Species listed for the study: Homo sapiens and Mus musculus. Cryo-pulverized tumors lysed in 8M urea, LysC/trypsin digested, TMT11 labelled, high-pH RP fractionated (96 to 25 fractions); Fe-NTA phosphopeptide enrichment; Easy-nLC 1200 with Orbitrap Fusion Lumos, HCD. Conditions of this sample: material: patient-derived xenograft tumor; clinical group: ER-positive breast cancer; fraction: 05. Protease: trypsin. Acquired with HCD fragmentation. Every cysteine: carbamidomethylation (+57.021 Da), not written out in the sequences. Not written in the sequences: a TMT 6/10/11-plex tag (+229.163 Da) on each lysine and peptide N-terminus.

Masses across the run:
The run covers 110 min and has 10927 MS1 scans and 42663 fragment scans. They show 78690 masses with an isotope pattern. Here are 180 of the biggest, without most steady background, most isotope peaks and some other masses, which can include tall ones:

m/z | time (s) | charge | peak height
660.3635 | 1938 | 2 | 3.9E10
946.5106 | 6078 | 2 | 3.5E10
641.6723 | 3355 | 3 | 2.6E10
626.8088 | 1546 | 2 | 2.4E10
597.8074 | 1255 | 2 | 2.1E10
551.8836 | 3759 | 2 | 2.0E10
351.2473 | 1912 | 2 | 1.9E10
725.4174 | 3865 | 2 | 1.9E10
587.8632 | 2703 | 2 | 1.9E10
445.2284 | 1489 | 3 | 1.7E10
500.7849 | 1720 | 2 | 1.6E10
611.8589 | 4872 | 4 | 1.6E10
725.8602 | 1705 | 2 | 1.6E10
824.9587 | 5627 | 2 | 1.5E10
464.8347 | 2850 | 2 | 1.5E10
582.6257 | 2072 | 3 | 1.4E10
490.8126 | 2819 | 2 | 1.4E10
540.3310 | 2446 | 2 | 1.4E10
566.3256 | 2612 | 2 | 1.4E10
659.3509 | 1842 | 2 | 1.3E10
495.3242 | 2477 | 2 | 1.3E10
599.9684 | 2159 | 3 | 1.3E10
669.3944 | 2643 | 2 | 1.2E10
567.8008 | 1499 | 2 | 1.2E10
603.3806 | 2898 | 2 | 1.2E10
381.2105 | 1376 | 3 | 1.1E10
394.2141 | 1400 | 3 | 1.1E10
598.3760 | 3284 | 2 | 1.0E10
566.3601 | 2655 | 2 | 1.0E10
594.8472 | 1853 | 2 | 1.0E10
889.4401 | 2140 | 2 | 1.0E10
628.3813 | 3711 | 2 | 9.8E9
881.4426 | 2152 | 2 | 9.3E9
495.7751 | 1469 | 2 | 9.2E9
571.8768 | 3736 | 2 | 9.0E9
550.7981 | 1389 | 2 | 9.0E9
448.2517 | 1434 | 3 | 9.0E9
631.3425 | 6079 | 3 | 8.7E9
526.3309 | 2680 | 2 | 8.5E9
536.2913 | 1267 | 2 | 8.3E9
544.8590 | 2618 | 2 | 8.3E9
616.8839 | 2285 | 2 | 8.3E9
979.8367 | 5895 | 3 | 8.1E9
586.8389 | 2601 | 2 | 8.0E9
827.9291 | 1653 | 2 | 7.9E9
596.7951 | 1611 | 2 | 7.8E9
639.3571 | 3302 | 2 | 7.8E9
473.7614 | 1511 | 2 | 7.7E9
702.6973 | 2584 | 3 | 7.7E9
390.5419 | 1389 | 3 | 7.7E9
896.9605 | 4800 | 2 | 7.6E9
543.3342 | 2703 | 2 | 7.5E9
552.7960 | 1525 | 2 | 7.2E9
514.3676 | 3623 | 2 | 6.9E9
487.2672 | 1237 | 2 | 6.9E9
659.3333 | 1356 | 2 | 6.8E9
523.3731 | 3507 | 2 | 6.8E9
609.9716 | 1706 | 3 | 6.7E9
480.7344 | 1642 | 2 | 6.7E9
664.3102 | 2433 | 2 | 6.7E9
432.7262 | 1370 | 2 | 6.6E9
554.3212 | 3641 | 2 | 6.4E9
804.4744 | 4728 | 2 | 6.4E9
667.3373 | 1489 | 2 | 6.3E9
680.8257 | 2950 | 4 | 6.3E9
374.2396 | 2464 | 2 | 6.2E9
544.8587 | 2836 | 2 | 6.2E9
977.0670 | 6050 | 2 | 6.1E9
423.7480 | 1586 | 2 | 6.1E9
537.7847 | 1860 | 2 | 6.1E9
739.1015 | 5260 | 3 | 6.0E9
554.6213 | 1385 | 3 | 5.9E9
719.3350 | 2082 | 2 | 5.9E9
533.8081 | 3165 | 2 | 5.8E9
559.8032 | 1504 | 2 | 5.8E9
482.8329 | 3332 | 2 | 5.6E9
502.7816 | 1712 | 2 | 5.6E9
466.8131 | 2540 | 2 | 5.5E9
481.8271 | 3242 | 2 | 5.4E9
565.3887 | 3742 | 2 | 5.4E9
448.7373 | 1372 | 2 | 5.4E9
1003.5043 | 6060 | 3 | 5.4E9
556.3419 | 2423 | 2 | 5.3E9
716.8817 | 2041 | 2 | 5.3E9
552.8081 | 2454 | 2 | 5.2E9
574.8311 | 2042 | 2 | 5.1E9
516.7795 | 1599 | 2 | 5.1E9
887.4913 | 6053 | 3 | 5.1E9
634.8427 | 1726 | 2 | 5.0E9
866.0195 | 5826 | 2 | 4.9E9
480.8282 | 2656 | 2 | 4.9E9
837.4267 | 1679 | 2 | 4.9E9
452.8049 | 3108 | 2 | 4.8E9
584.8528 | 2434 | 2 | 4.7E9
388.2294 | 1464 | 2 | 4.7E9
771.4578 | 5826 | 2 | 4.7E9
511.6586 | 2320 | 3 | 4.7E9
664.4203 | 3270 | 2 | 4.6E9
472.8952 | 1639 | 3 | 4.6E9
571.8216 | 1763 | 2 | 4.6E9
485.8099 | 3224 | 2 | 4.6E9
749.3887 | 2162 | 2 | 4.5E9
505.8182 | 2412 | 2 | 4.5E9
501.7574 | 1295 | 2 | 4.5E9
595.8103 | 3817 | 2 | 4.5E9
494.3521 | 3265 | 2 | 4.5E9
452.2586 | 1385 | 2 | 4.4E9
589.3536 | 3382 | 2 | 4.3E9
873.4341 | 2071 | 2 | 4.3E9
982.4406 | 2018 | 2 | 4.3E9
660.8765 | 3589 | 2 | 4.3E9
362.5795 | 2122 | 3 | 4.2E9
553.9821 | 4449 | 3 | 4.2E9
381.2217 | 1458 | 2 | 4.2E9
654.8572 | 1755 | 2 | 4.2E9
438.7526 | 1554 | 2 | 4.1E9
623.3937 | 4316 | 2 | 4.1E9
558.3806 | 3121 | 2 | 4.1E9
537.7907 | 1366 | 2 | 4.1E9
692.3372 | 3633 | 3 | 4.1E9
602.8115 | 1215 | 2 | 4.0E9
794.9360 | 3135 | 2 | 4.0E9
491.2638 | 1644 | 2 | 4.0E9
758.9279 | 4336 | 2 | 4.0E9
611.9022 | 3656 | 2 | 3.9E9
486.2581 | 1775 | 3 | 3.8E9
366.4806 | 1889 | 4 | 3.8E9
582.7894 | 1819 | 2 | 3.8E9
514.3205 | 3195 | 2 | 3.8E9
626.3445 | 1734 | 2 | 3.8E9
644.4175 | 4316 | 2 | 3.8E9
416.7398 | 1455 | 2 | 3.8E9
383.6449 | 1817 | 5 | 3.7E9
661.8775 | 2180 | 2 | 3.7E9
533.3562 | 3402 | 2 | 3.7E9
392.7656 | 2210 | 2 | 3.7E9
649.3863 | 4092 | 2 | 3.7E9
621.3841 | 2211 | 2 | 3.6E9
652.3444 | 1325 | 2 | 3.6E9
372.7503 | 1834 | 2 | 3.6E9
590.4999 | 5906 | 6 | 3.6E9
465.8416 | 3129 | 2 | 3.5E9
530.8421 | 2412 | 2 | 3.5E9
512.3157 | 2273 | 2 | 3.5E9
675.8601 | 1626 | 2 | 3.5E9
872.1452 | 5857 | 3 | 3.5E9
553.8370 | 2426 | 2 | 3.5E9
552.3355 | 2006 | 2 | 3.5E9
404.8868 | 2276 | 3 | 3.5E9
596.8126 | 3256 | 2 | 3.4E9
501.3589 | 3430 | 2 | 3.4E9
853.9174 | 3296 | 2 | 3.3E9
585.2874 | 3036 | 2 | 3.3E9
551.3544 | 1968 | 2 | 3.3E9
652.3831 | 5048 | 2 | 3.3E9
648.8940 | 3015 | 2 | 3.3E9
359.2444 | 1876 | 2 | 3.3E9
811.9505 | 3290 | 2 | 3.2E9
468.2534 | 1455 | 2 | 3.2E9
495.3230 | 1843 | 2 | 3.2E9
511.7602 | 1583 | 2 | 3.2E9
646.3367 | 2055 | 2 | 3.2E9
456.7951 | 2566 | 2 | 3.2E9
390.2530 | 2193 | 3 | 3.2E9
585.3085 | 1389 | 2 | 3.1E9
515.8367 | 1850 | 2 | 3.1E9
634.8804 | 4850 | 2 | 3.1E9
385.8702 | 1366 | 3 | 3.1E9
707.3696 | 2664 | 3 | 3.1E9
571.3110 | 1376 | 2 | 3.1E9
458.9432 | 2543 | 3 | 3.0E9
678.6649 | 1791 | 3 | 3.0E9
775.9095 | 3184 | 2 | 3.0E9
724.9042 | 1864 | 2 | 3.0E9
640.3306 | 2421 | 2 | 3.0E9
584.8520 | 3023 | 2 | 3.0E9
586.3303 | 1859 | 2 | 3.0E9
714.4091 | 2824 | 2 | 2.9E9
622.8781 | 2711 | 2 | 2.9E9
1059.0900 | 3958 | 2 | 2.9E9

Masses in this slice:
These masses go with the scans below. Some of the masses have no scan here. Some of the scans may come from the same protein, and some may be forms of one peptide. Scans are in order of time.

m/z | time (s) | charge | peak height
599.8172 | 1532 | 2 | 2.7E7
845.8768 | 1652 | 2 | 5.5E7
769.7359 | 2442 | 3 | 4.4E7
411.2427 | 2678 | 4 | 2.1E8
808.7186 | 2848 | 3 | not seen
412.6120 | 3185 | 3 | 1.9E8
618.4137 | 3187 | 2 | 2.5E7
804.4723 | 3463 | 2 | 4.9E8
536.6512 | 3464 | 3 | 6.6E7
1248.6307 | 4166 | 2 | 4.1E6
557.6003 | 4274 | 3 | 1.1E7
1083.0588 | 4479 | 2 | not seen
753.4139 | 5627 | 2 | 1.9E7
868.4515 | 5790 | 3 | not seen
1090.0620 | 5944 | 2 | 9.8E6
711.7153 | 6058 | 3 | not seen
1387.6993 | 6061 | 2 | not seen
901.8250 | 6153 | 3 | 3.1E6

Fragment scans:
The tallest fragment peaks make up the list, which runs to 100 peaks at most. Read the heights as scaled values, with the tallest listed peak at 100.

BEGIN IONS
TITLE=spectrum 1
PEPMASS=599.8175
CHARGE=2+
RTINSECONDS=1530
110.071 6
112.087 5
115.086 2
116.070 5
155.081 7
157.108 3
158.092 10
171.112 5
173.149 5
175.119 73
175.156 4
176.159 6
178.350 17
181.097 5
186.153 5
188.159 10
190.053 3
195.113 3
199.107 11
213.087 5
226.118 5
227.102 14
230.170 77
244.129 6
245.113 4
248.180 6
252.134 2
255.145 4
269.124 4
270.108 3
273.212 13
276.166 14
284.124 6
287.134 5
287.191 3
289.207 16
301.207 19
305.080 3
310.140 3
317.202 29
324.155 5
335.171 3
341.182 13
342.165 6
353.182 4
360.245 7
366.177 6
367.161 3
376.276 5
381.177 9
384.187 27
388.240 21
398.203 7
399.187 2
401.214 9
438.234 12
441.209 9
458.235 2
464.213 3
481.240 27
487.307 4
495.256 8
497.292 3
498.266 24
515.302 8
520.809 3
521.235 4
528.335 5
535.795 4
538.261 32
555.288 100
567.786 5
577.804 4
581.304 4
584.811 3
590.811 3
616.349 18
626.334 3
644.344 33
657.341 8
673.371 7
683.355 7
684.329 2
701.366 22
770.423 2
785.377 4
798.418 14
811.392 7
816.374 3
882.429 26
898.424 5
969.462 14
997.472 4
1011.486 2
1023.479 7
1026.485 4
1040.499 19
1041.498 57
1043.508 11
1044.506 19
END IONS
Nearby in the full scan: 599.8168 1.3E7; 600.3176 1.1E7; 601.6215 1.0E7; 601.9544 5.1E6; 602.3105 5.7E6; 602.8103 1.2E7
Fragment matches: {"175.12": "y1", "401.21": "y3", "458.24": "y4", "555.29": "y5", "684.33": "y6", "785.38": "y7", "882.43": "y8", "317.20": "b1", "515.30": "b3", "644.34": "b4", "798.42": "b6", "157.11": "y1-H2O", "158.09": "y1-NH3", "287.13": "y2-NH3", "384.19": "y3-NH3", "441.21": "y4-NH3", "538.26": "y5-NH3", "497.29": "b3-H2O", "626.33": "b4-H2O", "289.21": "a1", "487.31": "a3", "616.35": "a4", "770.42": "a6", "590.81": "precursor-H2O²⁺", "252.13": "internal-PGP", "284.12": "internal-EPG", "381.18": "internal-EPGP", "112.09": "immonium R-NH3", "230.17": "whole tag"}
Assignment: SPTEPGPER (99%)

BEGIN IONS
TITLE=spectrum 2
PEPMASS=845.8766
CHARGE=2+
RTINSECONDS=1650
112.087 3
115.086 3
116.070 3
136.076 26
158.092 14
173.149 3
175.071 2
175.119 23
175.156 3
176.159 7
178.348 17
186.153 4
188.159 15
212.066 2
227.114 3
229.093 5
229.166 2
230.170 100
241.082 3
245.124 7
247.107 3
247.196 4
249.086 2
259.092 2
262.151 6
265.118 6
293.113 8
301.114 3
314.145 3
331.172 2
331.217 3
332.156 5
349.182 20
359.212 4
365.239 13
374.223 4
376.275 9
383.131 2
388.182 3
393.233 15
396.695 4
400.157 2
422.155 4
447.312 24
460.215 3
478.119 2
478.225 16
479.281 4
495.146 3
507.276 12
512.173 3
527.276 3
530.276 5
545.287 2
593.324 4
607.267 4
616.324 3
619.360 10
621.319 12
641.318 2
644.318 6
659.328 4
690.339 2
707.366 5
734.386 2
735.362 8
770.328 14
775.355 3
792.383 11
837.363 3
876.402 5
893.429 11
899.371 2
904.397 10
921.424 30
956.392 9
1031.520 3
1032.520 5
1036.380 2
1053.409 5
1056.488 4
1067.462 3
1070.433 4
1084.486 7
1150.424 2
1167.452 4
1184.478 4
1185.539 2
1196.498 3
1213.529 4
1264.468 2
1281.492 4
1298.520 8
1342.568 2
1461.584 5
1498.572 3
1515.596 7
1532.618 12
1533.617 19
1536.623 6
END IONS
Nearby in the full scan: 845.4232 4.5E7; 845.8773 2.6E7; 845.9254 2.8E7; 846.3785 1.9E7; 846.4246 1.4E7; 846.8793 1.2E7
Fragment matches: {"175.12": "y1", "262.15": "y2", "349.18": "y3", "478.23": "y4", "607.27": "y5", "770.33": "y6", "899.37": "y7", "956.39": "y8", "1070.43": "y9", "1184.48": "y10", "1298.52": "y11", "393.23": "b1", "507.28": "b2", "621.32": "b3", "735.36": "b4", "792.38": "b5", "921.42": "b6", "1084.49": "b7", "1213.53": "b8", "1342.57": "b9", "158.09": "y1-NH3", "245.12": "y2-NH3", "331.17": "y3-H2O", "332.16": "y3-NH3", "460.22": "y4-H2O", "1053.41": "y9-NH3", "1167.45": "y10-NH3", "1281.49": "y11-NH3", "775.36": "b5-NH3", "904.40": "b6-NH3", "1067.46": "b7-NH3", "1196.50": "b8-NH3", "365.24": "a1", "479.28": "a2", "593.32": "a3", "707.37": "a4", "893.43": "a6", "1056.49": "a7", "1185.54": "a8", "837.36": "precursor-NH3²⁺", "175.07": "internal-SS", "229.09": "internal-NN", "241.08": "internal-EE-H2O", "259.09": "internal-EE", "265.12": "internal-EY-CO", "293.11": "internal-EY", "301.11": "internal-NGE", "400.16": "internal-NNNG", "422.16": "internal-EYE", "112.09": "immonium R-NH3", "136.08": "immonium Y", "230.17": "whole tag"}
Assignment: YNNNGEYEESSR (99%)

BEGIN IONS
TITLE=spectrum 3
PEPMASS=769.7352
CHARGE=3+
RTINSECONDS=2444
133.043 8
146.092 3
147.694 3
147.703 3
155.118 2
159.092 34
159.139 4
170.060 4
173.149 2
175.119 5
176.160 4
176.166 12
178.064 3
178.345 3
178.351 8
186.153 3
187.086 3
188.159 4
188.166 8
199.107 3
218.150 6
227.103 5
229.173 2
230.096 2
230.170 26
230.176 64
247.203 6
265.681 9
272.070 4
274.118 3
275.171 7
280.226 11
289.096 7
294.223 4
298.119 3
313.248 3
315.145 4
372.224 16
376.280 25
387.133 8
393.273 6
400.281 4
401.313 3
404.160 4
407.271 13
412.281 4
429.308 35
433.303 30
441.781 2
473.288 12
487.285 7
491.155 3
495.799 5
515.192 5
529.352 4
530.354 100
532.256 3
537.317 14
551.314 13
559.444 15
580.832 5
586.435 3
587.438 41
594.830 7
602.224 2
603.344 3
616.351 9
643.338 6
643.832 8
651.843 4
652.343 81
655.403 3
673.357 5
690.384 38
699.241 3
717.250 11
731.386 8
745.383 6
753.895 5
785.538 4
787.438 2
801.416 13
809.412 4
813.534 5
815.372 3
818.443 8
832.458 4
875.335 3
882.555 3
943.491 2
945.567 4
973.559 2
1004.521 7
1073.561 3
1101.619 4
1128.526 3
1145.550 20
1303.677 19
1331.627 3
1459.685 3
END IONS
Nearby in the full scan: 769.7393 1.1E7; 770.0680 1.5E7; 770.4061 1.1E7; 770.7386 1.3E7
Fragment matches: {"376.28": "y1", "433.30": "y2", "530.35": "y3", "265.68": "y3²⁺", "690.38": "y4", "818.44": "y5", "1004.52": "y6", "587.44": "b1", "294.22": "b1²⁺", "813.53": "b3", "407.27": "b3²⁺", "973.56": "b4", "487.29": "b4²⁺", "1101.62": "b5", "551.31": "b5²⁺", "594.83": "b6²⁺", "1303.68": "b7", "652.34": "b7²⁺", "745.38": "b8²⁺", "809.41": "b9²⁺", "673.36": "y4-NH3", "801.42": "y5-NH3", "643.34": "b7-H2O²⁺", "643.83": "b7-NH3²⁺", "559.44": "a1", "785.54": "a3", "945.57": "a4", "199.11": "internal-PE-CO", "227.10": "internal-PE", "289.10": "internal-CQ", "315.15": "internal-WQ", "387.13": "internal-PEC", "491.16": "internal-CQSD", "515.19": "internal-PECQ", "602.22": "internal-PECQS", "133.04": "immonium C(cam)", "159.09": "immonium W", "230.17": "whole tag"}
Assignment: KPECQSDWQCPGK (90%)

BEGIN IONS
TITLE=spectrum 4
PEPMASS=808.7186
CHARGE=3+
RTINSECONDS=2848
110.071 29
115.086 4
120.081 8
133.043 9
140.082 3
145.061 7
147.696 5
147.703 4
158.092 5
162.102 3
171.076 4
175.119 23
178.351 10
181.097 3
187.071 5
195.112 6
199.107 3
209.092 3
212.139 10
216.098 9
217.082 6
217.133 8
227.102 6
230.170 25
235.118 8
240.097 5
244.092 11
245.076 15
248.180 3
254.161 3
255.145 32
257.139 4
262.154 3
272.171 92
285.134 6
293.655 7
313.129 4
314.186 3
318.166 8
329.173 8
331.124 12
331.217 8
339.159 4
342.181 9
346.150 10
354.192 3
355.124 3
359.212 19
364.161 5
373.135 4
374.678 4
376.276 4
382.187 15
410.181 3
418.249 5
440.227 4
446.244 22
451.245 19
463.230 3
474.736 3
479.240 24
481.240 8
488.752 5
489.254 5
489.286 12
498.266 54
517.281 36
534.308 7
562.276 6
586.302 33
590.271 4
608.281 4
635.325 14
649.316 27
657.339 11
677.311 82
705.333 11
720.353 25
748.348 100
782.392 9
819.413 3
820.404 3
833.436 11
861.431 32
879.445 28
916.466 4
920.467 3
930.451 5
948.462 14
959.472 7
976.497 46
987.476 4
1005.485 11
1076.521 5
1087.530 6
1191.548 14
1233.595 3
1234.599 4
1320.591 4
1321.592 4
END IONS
Fragment matches: {"175.12": "y1", "272.17": "y2", "498.27": "y4", "635.33": "y5", "318.17": "y5²⁺", "782.39": "y6", "879.45": "y7", "440.23": "y7²⁺", "976.50": "y8", "488.75": "y8²⁺", "1233.60": "y10", "359.21": "b1", "446.24": "b2", "517.28": "b3", "677.31": "b4", "748.35": "b5", "861.43": "b6", "948.46": "b7", "1005.49": "b8", "1076.52": "b9", "1191.55": "b10", "1320.59": "b11", "158.09": "y1-NH3", "254.16": "y2-H2O", "255.15": "y2-NH3", "481.24": "y4-NH3", "959.47": "y8-NH3", "1087.53": "y9-NH3", "930.45": "b7-H2O", "987.48": "b8-H2O", "331.22": "a1", "418.25": "a2", "489.29": "a3", "649.32": "a4", "720.35": "a5", "833.44": "a6", "920.47": "a7", "145.06": "internal-SG", "187.07": "internal-AD", "195.11": "internal-PP", "199.11": "internal-PE-CO", "209.09": "internal-PE-H2O", "216.10": "internal-SGA", "217.08": "internal-DE-CO", "227.10": "internal-PE", "235.12": "internal-HP", "244.09": "internal-GAD", "245.08": "internal-DE", "257.14": "internal-FH-CO", "285.13": "internal-FH", "331.12": "internal-SGAD", "342.18": "internal-PPF", "346.15": "internal-HPE-H2O", "355.12": "internal-DEQ-H2O", "364.16": "internal-HPE", "373.14": "internal-DEQ", "382.19": "internal-PFH", "479.24": "internal-PPFH", "608.28": "internal-PFHPE", "705.33": "internal-PPFHPE", "110.07": "immonium H", "120.08": "immonium F", "133.04": "immonium C(cam)", "230.17": "whole tag", "489.25": "y8²⁺+i", "1234.60": "y10+i", "1321.59": "b11+i"}
Assignment: ESACALSGADEQPPFHPEPR (99%)

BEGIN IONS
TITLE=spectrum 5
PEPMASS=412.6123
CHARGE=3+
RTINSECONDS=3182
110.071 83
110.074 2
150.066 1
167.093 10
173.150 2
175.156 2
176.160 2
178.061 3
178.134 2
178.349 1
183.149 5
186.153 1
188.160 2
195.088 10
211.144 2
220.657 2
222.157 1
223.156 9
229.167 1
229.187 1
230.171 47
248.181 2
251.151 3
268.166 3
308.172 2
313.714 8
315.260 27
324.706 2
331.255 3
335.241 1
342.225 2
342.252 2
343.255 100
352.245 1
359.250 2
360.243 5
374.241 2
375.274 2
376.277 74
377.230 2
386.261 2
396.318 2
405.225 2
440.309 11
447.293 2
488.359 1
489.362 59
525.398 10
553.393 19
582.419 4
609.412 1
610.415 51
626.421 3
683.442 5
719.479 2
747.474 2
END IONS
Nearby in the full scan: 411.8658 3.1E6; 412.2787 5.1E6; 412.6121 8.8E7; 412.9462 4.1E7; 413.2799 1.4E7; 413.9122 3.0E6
Fragment matches: {"376.28": "y1", "489.36": "y2", "626.42": "y3", "313.71": "y3²⁺", "683.44": "y4", "342.23": "y4²⁺", "447.29": "y6²⁺", "343.26": "b1", "440.31": "b2", "553.39": "b3", "610.42": "b4", "747.47": "b5", "374.24": "b5²⁺", "359.25": "y1-NH3", "315.26": "a1", "525.40": "a3", "582.42": "a4", "719.48": "a5", "167.09": "internal-GH-CO", "183.15": "internal-PL-CO", "195.09": "internal-GH", "211.14": "internal-PL", "223.16": "internal-HI-CO", "251.15": "internal-HI", "268.17": "internal-PLG", "308.17": "internal-LGH", "405.23": "internal-PLGH", "110.07": "immonium H", "230.17": "whole tag"}
Assignment: LPLGHIK (99%)

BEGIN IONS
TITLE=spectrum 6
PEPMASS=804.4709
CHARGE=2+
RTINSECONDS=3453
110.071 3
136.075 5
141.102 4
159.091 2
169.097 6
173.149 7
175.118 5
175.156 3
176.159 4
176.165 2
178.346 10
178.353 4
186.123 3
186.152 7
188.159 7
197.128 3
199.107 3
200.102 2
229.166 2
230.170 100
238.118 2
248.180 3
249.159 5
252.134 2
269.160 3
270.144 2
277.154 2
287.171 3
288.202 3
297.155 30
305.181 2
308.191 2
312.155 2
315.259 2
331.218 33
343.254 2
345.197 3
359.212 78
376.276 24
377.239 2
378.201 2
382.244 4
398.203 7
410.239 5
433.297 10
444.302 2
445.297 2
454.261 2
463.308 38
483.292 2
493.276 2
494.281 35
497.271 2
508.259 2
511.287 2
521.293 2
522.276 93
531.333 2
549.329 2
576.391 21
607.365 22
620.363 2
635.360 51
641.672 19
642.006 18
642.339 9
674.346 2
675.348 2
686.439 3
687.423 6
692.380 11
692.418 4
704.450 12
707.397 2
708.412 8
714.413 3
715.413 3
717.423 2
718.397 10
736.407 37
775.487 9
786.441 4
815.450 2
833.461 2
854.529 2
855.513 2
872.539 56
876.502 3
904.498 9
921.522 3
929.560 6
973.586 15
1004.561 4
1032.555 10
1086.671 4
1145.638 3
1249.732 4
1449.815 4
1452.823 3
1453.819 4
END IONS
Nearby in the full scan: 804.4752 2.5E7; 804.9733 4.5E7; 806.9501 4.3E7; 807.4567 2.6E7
Fragment matches: {"376.28": "y1", "463.31": "y2", "576.39": "y3", "704.45": "y4", "775.49": "y5", "872.54": "y6", "973.59": "y7", "1086.67": "y8", "1249.73": "y9", "359.21": "b1", "522.28": "b2", "635.36": "b3", "736.41": "b4", "833.46": "b5", "904.50": "b6", "1032.56": "b7", "1145.64": "b8", "445.30": "y2-H2O", "686.44": "y4-H2O", "687.42": "y4-NH3", "854.53": "y6-H2O", "855.51": "y6-NH3", "718.40": "b4-H2O", "815.45": "b5-H2O", "331.22": "a1", "494.28": "a2", "607.37": "a3", "708.41": "a4", "876.50": "a6", "1004.56": "a7", "141.10": "internal-PA-CO", "169.10": "internal-PA", "199.11": "internal-TP", "200.10": "internal-AQ", "249.16": "internal-YI-CO", "252.13": "internal-TPA-H2O", "270.14": "internal-TPA", "277.15": "internal-YI", "297.16": "internal-PAQ", "378.20": "internal-YIT", "398.20": "internal-TPAQ", "410.24": "internal-PAQI", "497.27": "internal-PAQIS", "136.08": "immonium Y", "230.17": "whole tag"}
Assignment: EYITPAQISK (99%)

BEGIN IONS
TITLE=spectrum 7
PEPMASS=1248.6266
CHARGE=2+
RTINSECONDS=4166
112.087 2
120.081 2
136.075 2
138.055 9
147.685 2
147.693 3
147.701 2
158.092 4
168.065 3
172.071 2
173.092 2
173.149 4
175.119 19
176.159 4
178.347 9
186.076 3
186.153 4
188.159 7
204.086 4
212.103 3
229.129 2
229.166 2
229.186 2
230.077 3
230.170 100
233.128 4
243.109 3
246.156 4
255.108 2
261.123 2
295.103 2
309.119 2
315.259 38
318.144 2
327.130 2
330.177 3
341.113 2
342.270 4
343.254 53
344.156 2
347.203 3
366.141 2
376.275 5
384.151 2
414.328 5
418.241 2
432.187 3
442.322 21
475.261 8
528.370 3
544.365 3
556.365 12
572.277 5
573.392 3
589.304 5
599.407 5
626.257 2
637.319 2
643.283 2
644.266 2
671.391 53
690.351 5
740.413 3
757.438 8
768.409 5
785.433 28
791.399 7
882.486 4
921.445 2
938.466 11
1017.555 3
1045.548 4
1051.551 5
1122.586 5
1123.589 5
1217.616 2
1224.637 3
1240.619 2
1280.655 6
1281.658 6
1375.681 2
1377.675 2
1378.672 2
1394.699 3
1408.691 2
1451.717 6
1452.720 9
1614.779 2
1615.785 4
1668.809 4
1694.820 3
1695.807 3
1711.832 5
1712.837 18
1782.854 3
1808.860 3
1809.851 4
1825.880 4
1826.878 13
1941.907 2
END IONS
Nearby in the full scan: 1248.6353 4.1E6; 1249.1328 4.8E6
Fragment matches: {"175.12": "y1", "246.16": "y2", "347.20": "y3", "418.24": "y4", "475.26": "y5", "589.30": "y6", "690.35": "y7", "791.40": "y8", "938.47": "y9", "1051.55": "y10", "1122.59": "y11", "1280.66": "y13", "1394.70": "y14", "1451.72": "y15", "1614.78": "y16", "1711.83": "y17", "1825.88": "y18", "343.25": "b1", "442.32": "b2", "556.37": "b3", "671.39": "b4", "785.43": "b5", "882.49": "b6", "1045.55": "b7", "158.09": "y1-NH3", "229.13": "y2-NH3", "330.18": "y3-NH3", "572.28": "y6-NH3", "921.45": "y9-NH3", "1377.68": "y14-NH3", "1694.82": "y17-NH3", "1808.86": "y18-NH3", "768.41": "b5-NH3", "315.26": "a1", "414.33": "a2", "528.37": "a3", "757.44": "a5", "1017.56": "a7", "172.07": "internal-GN", "173.09": "internal-TA", "212.10": "internal-NP", "230.08": "internal-ND", "233.13": "internal-PY-CO", "243.11": "internal-NGA", "261.12": "internal-PY", "318.14": "internal-PYG", "327.13": "internal-DNP", "344.16": "internal-NGTA", "432.19": "internal-NPYG", "112.09": "immonium R-NH3", "120.08": "immonium F", "136.08": "immonium Y", "230.17": "whole tag", "1123.59": "y11+i", "1281.66": "y13+i", "1378.67": "y14-NH3+i", "1452.72": "y15+i", "1809.85": "y18-NH3+i"}
Assignment: IVNDNPYGNGTAIFTTNGATAR (90%)

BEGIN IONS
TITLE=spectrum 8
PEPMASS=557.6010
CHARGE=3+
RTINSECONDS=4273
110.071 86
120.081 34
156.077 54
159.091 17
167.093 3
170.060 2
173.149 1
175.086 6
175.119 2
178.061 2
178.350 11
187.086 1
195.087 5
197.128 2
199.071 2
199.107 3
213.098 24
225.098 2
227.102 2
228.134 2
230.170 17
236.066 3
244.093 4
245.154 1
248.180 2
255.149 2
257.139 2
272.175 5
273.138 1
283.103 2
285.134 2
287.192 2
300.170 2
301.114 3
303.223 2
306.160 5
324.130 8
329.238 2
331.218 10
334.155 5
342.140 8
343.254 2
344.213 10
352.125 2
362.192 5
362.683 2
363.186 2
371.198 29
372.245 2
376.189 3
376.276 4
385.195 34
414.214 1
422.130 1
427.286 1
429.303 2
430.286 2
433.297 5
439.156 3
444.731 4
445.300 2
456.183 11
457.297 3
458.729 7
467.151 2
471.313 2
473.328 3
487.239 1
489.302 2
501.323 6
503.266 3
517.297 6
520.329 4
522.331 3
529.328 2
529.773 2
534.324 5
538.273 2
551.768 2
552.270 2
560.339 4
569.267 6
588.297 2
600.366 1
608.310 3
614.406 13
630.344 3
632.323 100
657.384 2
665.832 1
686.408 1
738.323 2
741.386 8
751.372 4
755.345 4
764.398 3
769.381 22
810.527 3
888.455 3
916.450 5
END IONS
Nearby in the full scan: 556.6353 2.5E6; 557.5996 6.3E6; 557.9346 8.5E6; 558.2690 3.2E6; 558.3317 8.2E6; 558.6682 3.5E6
Fragment matches: {"156.08": "y1", "213.10": "y2", "342.14": "y3", "456.18": "y4", "569.27": "y5", "285.13": "y5²⁺", "755.35": "y6", "331.22": "b1", "517.30": "b2", "632.32": "b3", "769.38": "b4", "385.20": "b4²⁺", "916.45": "b5", "458.73": "b5²⁺", "551.77": "b6²⁺", "608.31": "b7²⁺", "195.09": "y2-H2O", "324.13": "y3-H2O", "439.16": "y4-NH3", "738.32": "y6-NH3", "751.37": "b4-H2O", "376.19": "b4-H2O²⁺", "303.22": "a1", "489.30": "a2", "741.39": "a4", "888.46": "a5", "228.13": "internal-LN", "244.09": "internal-NE", "272.18": "internal-WL-CO", "283.10": "internal-NEG-H2O", "300.17": "internal-WL", "301.11": "internal-NEG", "306.16": "internal-FW-CO", "334.16": "internal-FW", "414.21": "internal-WLN", "110.07": "immonium H", "120.08": "immonium F", "159.09": "immonium W", "230.17": "whole tag", "552.27": "b6²⁺+i"}
Assignment: TWDHFWLNEGH (99%)

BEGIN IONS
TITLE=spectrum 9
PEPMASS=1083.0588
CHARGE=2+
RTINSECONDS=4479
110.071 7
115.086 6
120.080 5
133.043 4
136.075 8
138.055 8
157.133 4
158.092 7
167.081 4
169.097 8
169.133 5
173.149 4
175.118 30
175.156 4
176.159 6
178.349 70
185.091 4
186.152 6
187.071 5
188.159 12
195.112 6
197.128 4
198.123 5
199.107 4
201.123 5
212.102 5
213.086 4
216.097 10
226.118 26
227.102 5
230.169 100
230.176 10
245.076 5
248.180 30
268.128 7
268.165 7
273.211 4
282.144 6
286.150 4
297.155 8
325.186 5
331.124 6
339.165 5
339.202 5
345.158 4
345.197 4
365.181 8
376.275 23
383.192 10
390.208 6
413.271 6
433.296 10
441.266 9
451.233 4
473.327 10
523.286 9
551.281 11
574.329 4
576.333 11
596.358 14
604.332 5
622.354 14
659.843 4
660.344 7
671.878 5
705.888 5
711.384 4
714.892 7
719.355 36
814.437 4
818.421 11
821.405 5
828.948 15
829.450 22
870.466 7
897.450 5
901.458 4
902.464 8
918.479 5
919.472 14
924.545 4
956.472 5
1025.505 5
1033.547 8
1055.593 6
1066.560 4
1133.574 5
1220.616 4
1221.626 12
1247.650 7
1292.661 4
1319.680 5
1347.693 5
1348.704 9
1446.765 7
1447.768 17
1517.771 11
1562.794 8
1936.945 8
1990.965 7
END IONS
Fragment matches: {"175.12": "y1", "390.21": "y3", "574.33": "y5", "918.48": "y8", "1133.57": "y10", "1347.69": "y12", "1446.77": "y13", "441.27": "b2", "604.33": "b3", "719.36": "b4", "818.42": "b5", "919.47": "b6", "1247.65": "b9", "158.09": "y1-NH3", "286.15": "y2-NH3", "451.23": "y8-NH3²⁺", "714.89": "y13-H2O²⁺", "901.46": "b6-H2O", "413.27": "a2", "576.33": "a3", "345.16": "internal-ACI", "133.04": "immonium C(cam)", "136.08": "immonium Y", "230.17": "whole tag"}
Assignment: PNYDVTLTNACIALSQR (99%)

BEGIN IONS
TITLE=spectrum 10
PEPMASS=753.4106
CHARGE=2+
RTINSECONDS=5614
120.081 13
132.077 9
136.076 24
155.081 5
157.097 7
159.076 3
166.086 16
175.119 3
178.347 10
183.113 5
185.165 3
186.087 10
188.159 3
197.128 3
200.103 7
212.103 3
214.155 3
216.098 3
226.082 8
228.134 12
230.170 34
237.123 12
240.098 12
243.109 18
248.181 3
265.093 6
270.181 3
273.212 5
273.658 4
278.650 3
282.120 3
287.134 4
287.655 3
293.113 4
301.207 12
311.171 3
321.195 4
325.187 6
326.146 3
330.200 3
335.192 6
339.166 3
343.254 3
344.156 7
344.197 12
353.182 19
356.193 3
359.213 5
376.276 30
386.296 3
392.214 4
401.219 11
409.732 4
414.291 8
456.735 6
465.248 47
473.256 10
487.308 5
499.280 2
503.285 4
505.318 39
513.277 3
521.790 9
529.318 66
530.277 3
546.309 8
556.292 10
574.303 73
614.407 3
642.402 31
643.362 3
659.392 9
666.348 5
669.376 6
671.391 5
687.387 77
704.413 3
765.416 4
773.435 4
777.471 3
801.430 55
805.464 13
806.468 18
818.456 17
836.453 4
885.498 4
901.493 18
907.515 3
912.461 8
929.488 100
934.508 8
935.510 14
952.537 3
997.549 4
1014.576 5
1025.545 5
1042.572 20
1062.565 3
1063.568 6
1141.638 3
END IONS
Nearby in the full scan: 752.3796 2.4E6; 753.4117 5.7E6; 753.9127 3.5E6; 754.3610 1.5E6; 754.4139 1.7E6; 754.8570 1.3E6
Fragment matches: {"166.09": "y1", "237.12": "y2", "359.21": "b1", "473.26": "b2", "574.30": "b3", "687.39": "b4", "801.43": "b5", "929.49": "b6", "1042.57": "b7", "1141.64": "b8", "556.29": "b3-H2O", "669.38": "b4-H2O", "912.46": "b6-NH3", "1025.55": "b7-NH3", "546.31": "a3", "659.39": "a4", "773.44": "a5", "901.49": "a6", "1014.58": "a7", "200.10": "internal-GAA", "228.13": "internal-VGA", "270.18": "internal-LVG", "356.19": "internal-LNQ", "120.08": "immonium F", "230.17": "whole tag"}
Assignment: ENTLNQLVGAAF (99%)

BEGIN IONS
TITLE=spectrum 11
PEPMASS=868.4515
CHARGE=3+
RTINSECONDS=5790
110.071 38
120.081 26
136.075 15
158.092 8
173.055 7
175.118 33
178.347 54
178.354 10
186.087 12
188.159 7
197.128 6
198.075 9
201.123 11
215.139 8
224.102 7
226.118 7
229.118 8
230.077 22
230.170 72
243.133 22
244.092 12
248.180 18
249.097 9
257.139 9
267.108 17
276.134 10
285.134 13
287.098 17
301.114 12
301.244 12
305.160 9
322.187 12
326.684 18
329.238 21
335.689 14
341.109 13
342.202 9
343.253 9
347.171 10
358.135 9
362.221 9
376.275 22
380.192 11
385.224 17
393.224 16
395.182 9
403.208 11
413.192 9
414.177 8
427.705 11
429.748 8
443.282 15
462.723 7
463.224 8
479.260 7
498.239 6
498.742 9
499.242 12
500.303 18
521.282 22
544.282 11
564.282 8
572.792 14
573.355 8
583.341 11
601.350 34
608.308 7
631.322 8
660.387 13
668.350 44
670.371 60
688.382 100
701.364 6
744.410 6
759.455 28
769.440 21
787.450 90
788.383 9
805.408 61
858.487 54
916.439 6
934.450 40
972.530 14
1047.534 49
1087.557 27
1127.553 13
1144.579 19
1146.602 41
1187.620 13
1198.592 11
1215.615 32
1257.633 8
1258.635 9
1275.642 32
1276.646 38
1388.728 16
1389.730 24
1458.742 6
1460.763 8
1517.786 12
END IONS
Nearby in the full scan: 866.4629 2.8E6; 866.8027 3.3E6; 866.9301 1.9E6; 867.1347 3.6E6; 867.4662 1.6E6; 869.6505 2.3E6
Fragment matches: {"175.12": "y1", "322.19": "y2", "393.22": "y3", "521.28": "y4", "668.35": "y5", "805.41": "y6", "403.21": "y6²⁺", "934.45": "y7", "1047.53": "y8", "1146.60": "y9", "1275.64": "y10", "1388.73": "y11", "329.24": "b1", "443.28": "b2", "500.30": "b3", "601.35": "b4", "688.38": "b5", "787.45": "b6", "858.49": "b7", "972.53": "b8", "1087.56": "b9", "1144.58": "b10", "1215.62": "b11", "158.09": "y1-NH3", "305.16": "y2-NH3", "788.38": "y6-NH3", "916.44": "y7-H2O", "1257.63": "y10-H2O", "583.34": "b4-H2O", "670.37": "b5-H2O", "769.44": "b6-H2O", "1127.55": "b10-NH3", "1198.59": "b11-NH3", "301.24": "a1", "573.36": "a4", "660.39": "a5", "759.46": "a6", "1187.62": "a11", "173.06": "internal-DG", "186.09": "internal-AN", "201.12": "internal-EV-CO", "215.14": "internal-LE-CO", "229.12": "internal-EV", "230.08": "internal-ND", "243.13": "internal-LE", "244.09": "internal-DGA", "249.10": "internal-EH-H2O", "257.14": "internal-HF-CO", "267.11": "internal-EH", "276.13": "internal-FQ", "285.13": "internal-HF", "287.10": "internal-NDG", "301.11": "internal-AND", "342.20": "internal-LEV", "347.17": "internal-FQA", "358.14": "internal-ANDG", "380.19": "internal-LEH", "413.19": "internal-HFQ", "414.18": "internal-EHF", "479.26": "internal-VLEH", "110.07": "immonium H", "120.08": "immonium F", "230.17": "whole tag", "1258.64": "y10-H2O+i", "1276.65": "y10+i", "1389.73": "y11+i"}
Assignment: VNGTSVANDGALEVLEHFQAFR (99%)

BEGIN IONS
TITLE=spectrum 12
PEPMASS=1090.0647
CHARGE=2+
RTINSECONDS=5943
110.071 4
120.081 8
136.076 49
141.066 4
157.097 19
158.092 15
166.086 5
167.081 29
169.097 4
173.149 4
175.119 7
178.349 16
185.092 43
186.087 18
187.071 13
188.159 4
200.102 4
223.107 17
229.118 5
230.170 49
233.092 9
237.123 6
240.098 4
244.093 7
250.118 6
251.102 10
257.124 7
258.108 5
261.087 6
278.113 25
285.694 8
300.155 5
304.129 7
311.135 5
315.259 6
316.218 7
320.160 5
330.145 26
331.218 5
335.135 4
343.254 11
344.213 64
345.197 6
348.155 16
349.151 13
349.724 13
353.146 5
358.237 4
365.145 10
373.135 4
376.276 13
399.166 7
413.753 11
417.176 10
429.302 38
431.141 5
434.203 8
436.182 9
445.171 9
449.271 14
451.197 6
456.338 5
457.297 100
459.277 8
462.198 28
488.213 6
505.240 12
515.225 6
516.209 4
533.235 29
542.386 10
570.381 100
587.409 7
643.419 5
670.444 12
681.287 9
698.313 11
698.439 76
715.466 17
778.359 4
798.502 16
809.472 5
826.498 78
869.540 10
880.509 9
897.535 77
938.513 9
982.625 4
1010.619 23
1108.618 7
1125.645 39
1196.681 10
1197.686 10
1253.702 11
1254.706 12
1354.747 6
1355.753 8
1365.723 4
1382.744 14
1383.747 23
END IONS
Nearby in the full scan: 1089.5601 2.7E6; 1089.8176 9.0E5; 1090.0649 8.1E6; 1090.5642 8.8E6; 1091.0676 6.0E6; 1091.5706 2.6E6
Fragment matches: {"166.09": "y1", "237.12": "y2", "698.31": "y6", "344.21": "b1", "457.30": "b2", "570.38": "b3", "698.44": "b4", "826.50": "b5", "897.54": "b6", "1010.62": "b7", "1125.65": "b8", "1196.68": "b9", "1253.70": "b10", "1382.74": "b11", "681.29": "y6-NH3", "809.47": "b5-NH3", "880.51": "b6-NH3", "1108.62": "b8-NH3", "1365.72": "b11-NH3", "316.22": "a1", "429.30": "a2", "542.39": "a3", "670.44": "a4", "798.50": "a5", "869.54": "a6", "982.63": "a7", "1354.75": "a11", "157.10": "internal-PS-CO", "158.09": "internal-NA-CO", "167.08": "internal-PS-H2O", "185.09": "internal-PS", "186.09": "internal-NA", "187.07": "internal-DA", "200.10": "internal-QA", "223.11": "internal-SY-CO", "229.12": "internal-ID", "233.09": "internal-SY-H2O", "240.10": "internal-AGE-H2O", "244.09": "internal-DAG", "250.12": "internal-YN-CO", "251.10": "internal-SY", "257.12": "internal-QQ", "258.11": "internal-AGE", "278.11": "internal-YN", "300.16": "internal-AID", "330.15": "internal-PSY-H2O", "348.16": "internal-PSY", "349.15": "internal-YNA", "365.15": "internal-SYN", "373.14": "internal-DAGE", "436.18": "internal-SYNA", "462.20": "internal-PSYN", "533.24": "internal-PSYNA", "120.08": "immonium F", "136.08": "immonium Y", "230.17": "whole tag", "1197.69": "b9+i", "1254.71": "b10+i", "1355.75": "a11+i", "1383.75": "b11+i"}
Assignment: NIIQQAIDAGEVPSYNAF (99%)

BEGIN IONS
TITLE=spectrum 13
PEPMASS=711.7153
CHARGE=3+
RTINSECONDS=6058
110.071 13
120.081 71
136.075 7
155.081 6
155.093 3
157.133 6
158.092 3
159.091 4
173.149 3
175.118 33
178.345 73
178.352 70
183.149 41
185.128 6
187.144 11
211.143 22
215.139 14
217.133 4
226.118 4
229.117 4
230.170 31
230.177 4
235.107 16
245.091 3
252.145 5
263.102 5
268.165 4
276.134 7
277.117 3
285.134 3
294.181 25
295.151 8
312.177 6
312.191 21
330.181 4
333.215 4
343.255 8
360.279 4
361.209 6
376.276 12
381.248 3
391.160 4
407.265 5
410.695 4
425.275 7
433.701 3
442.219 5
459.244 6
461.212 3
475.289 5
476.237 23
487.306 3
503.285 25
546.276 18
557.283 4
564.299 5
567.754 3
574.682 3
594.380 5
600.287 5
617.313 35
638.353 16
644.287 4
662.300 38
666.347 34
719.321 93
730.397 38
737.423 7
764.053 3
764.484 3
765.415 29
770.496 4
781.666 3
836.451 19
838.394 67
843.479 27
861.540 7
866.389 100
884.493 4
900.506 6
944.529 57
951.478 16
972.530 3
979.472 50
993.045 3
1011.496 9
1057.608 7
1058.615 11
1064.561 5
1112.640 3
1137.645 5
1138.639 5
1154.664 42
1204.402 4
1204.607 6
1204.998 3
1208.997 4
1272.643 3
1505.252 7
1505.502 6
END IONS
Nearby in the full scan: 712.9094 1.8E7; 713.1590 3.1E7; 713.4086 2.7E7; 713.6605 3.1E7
Fragment matches: {"175.12": "y1", "312.18": "y2", "459.24": "y3", "546.28": "y4", "617.31": "y5", "730.40": "y6", "843.48": "y7", "944.53": "y8", "1057.61": "y9", "1154.66": "y10", "361.21": "b1", "476.24": "b2", "662.30": "b4", "719.32": "b5", "866.39": "b6", "979.47": "b7", "158.09": "y1-NH3", "295.15": "y2-NH3", "442.22": "y3-NH3", "600.29": "y5-NH3", "1137.65": "y10-NH3", "644.29": "b4-H2O", "1272.64": "b10-H2O", "333.22": "a1", "838.39": "a6", "951.48": "a7", "157.13": "internal-IA-CO", "183.15": "internal-LP-CO", "185.13": "internal-IA", "187.14": "internal-IT-CO", "211.14": "internal-LP", "215.14": "internal-IT", "235.11": "internal-SF", "285.13": "internal-FH", "294.18": "internal-PIT-H2O", "312.19": "internal-PIT", "391.16": "internal-ADGF", "425.28": "internal-LPIT", "110.07": "immonium H", "120.08": "immonium F", "230.17": "whole tag", "1138.64": "y10-NH3+i"}
Assignment: MDADGFLPITLIASFHR (99%)

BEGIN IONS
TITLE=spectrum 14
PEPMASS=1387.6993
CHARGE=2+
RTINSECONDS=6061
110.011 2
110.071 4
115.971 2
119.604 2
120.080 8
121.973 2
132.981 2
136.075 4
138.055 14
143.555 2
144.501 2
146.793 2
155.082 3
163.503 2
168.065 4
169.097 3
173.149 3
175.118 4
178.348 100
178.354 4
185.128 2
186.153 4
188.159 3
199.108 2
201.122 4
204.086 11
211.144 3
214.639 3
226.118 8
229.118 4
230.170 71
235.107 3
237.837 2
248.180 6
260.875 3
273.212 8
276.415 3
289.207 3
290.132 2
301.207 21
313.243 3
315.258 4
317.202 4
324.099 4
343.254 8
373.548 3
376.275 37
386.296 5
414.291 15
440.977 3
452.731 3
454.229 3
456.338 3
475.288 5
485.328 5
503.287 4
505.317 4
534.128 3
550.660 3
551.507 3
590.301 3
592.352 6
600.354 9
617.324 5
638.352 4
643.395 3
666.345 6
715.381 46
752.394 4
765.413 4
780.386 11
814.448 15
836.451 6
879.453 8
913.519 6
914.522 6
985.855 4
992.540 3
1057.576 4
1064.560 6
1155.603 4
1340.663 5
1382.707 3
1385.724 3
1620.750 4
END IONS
Fragment matches: {"376.28": "y1", "592.35": "y3", "301.21": "b1", "414.29": "b2", "485.33": "b3", "600.35": "b4", "715.38": "b5", "814.45": "b6", "913.52": "b7", "1057.58": "b9", "273.21": "a1", "386.30": "a2", "120.08": "immonium F", "230.17": "whole tag", "914.52": "b7+i"}
Assignment: ALADDVVGSVLDCFSFQETDK (99%)
Apparently also in the isolation window: SWGGYVLYPQVMEFWQGQTNR [z=2] - y1 175.12, b4 617.32, b5 780.39, b6 879.45, b7 992.54, b8 1155.60, y13 1620.75

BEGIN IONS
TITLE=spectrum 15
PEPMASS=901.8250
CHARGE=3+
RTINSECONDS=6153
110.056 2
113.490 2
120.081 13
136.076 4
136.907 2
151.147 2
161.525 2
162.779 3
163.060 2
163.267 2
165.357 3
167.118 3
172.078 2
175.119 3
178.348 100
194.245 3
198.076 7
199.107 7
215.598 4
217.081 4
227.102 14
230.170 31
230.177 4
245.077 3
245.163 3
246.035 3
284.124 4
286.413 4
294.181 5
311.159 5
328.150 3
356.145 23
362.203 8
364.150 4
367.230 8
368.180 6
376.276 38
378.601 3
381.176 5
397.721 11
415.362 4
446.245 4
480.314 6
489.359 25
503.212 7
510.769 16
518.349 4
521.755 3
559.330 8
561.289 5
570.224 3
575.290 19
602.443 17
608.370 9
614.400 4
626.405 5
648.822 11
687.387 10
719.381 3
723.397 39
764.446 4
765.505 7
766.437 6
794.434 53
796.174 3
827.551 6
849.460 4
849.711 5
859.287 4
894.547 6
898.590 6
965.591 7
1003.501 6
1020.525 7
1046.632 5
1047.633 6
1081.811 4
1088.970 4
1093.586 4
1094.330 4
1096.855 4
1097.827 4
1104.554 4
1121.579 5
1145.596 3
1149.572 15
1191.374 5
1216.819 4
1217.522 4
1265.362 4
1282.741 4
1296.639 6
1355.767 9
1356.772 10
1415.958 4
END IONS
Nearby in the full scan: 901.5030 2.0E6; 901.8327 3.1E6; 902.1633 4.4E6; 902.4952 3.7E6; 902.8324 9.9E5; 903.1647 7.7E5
Fragment matches: {"376.28": "y1", "489.36": "y2", "602.44": "y3", "765.51": "y4", "894.55": "y5", "965.59": "y6", "367.23": "b1", "480.31": "b2", "608.37": "b3", "723.40": "b4", "362.20": "b4²⁺", "794.43": "b5", "397.72": "b5²⁺", "446.25": "b6²⁺", "1020.53": "b7", "510.77": "b7²⁺", "1149.57": "b8", "575.29": "b8²⁺", "1296.64": "b9", "648.82": "b9²⁺", "1003.50": "b7-NH3", "766.44": "a5", "1121.58": "a8", "199.11": "internal-PE-CO", "217.08": "internal-SE", "227.10": "internal-PE", "284.12": "internal-DAP", "356.15": "internal-PEE", "364.15": "internal-AEY", "503.21": "internal-PEEF", "120.08": "immonium F", "136.08": "immonium Y", "230.17": "whole tag"}
Assignment: HIQDAPEEFISELAEYLIK (99%)

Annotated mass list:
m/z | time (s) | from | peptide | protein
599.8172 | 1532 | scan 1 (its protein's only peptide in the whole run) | SPTEPGPER | WEE1 (rests on one peptide)
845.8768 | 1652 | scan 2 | YNNNGEYEESSR | Prex1
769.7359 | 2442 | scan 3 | KPECQSDWQCPGK | SLPI
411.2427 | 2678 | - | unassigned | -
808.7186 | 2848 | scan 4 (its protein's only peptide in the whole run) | ESACALSGADEQPPFHPEPR | HOXB6 (rests on one peptide)
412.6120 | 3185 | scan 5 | LPLGHIK | Lta4h
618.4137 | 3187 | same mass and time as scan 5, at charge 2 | LPLGHIK | Lta4h
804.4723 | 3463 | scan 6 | EYITPAQISK | UFL1
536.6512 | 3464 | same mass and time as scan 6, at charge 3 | EYITPAQISK | UFL1
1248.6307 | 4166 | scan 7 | IVNDNPYGNGTAIFTTNGATAR | Aldh6a1
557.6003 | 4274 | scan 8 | TWDHFWLNEGH | Lta4h
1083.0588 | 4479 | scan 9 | PNYDVTLTNACIALSQR | Lta4h
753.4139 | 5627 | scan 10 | ENTLNQLVGAAF | Aldh6a1
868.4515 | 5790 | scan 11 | VNGTSVANDGALEVLEHFQAFR | Prex1
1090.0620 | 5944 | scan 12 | NIIQQAIDAGEVPSYNAF | DNAJC9
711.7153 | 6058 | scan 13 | MDADGFLPITLIASFHR | LARP1
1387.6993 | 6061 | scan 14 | ALADDVVGSVLDCFSFQETDK | TBCD
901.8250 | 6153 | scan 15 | HIQDAPEEFISELAEYLIK | UFL1

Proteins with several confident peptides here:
- Scans 2 and 11: 2 peptides of Phosphatidylinositol 3,4,5-trisphosphate-dependent Rac exchanger 1 protein (Prex1, Q69ZK0, Mus musculus). These scans cover residues 749-770 and 1341-1352 of its 1650 residues.
- Scans 5, 8 and 9: 3 peptides of Leukotriene A-4 hydrolase (Lta4h, P24527, Mus musculus). These scans cover residues 311-321, 459-475 and 513-519 of its 611 residues.
- Scans 6 and 15: 2 peptides of E3 UFM1-protein ligase 1 (UFL1, O94874). These scans cover residues 55-64 and 489-507 of its 794 residues.
- Scans 7 and 10: 2 peptides of Methylmalonate-semialdehyde/malonate-semialdehyde dehydrogenase [acylating], mitochondrial (Aldh6a1, Q9EQ20, Mus musculus). These scans cover residues 299-310 and 437-458 of its 535 residues.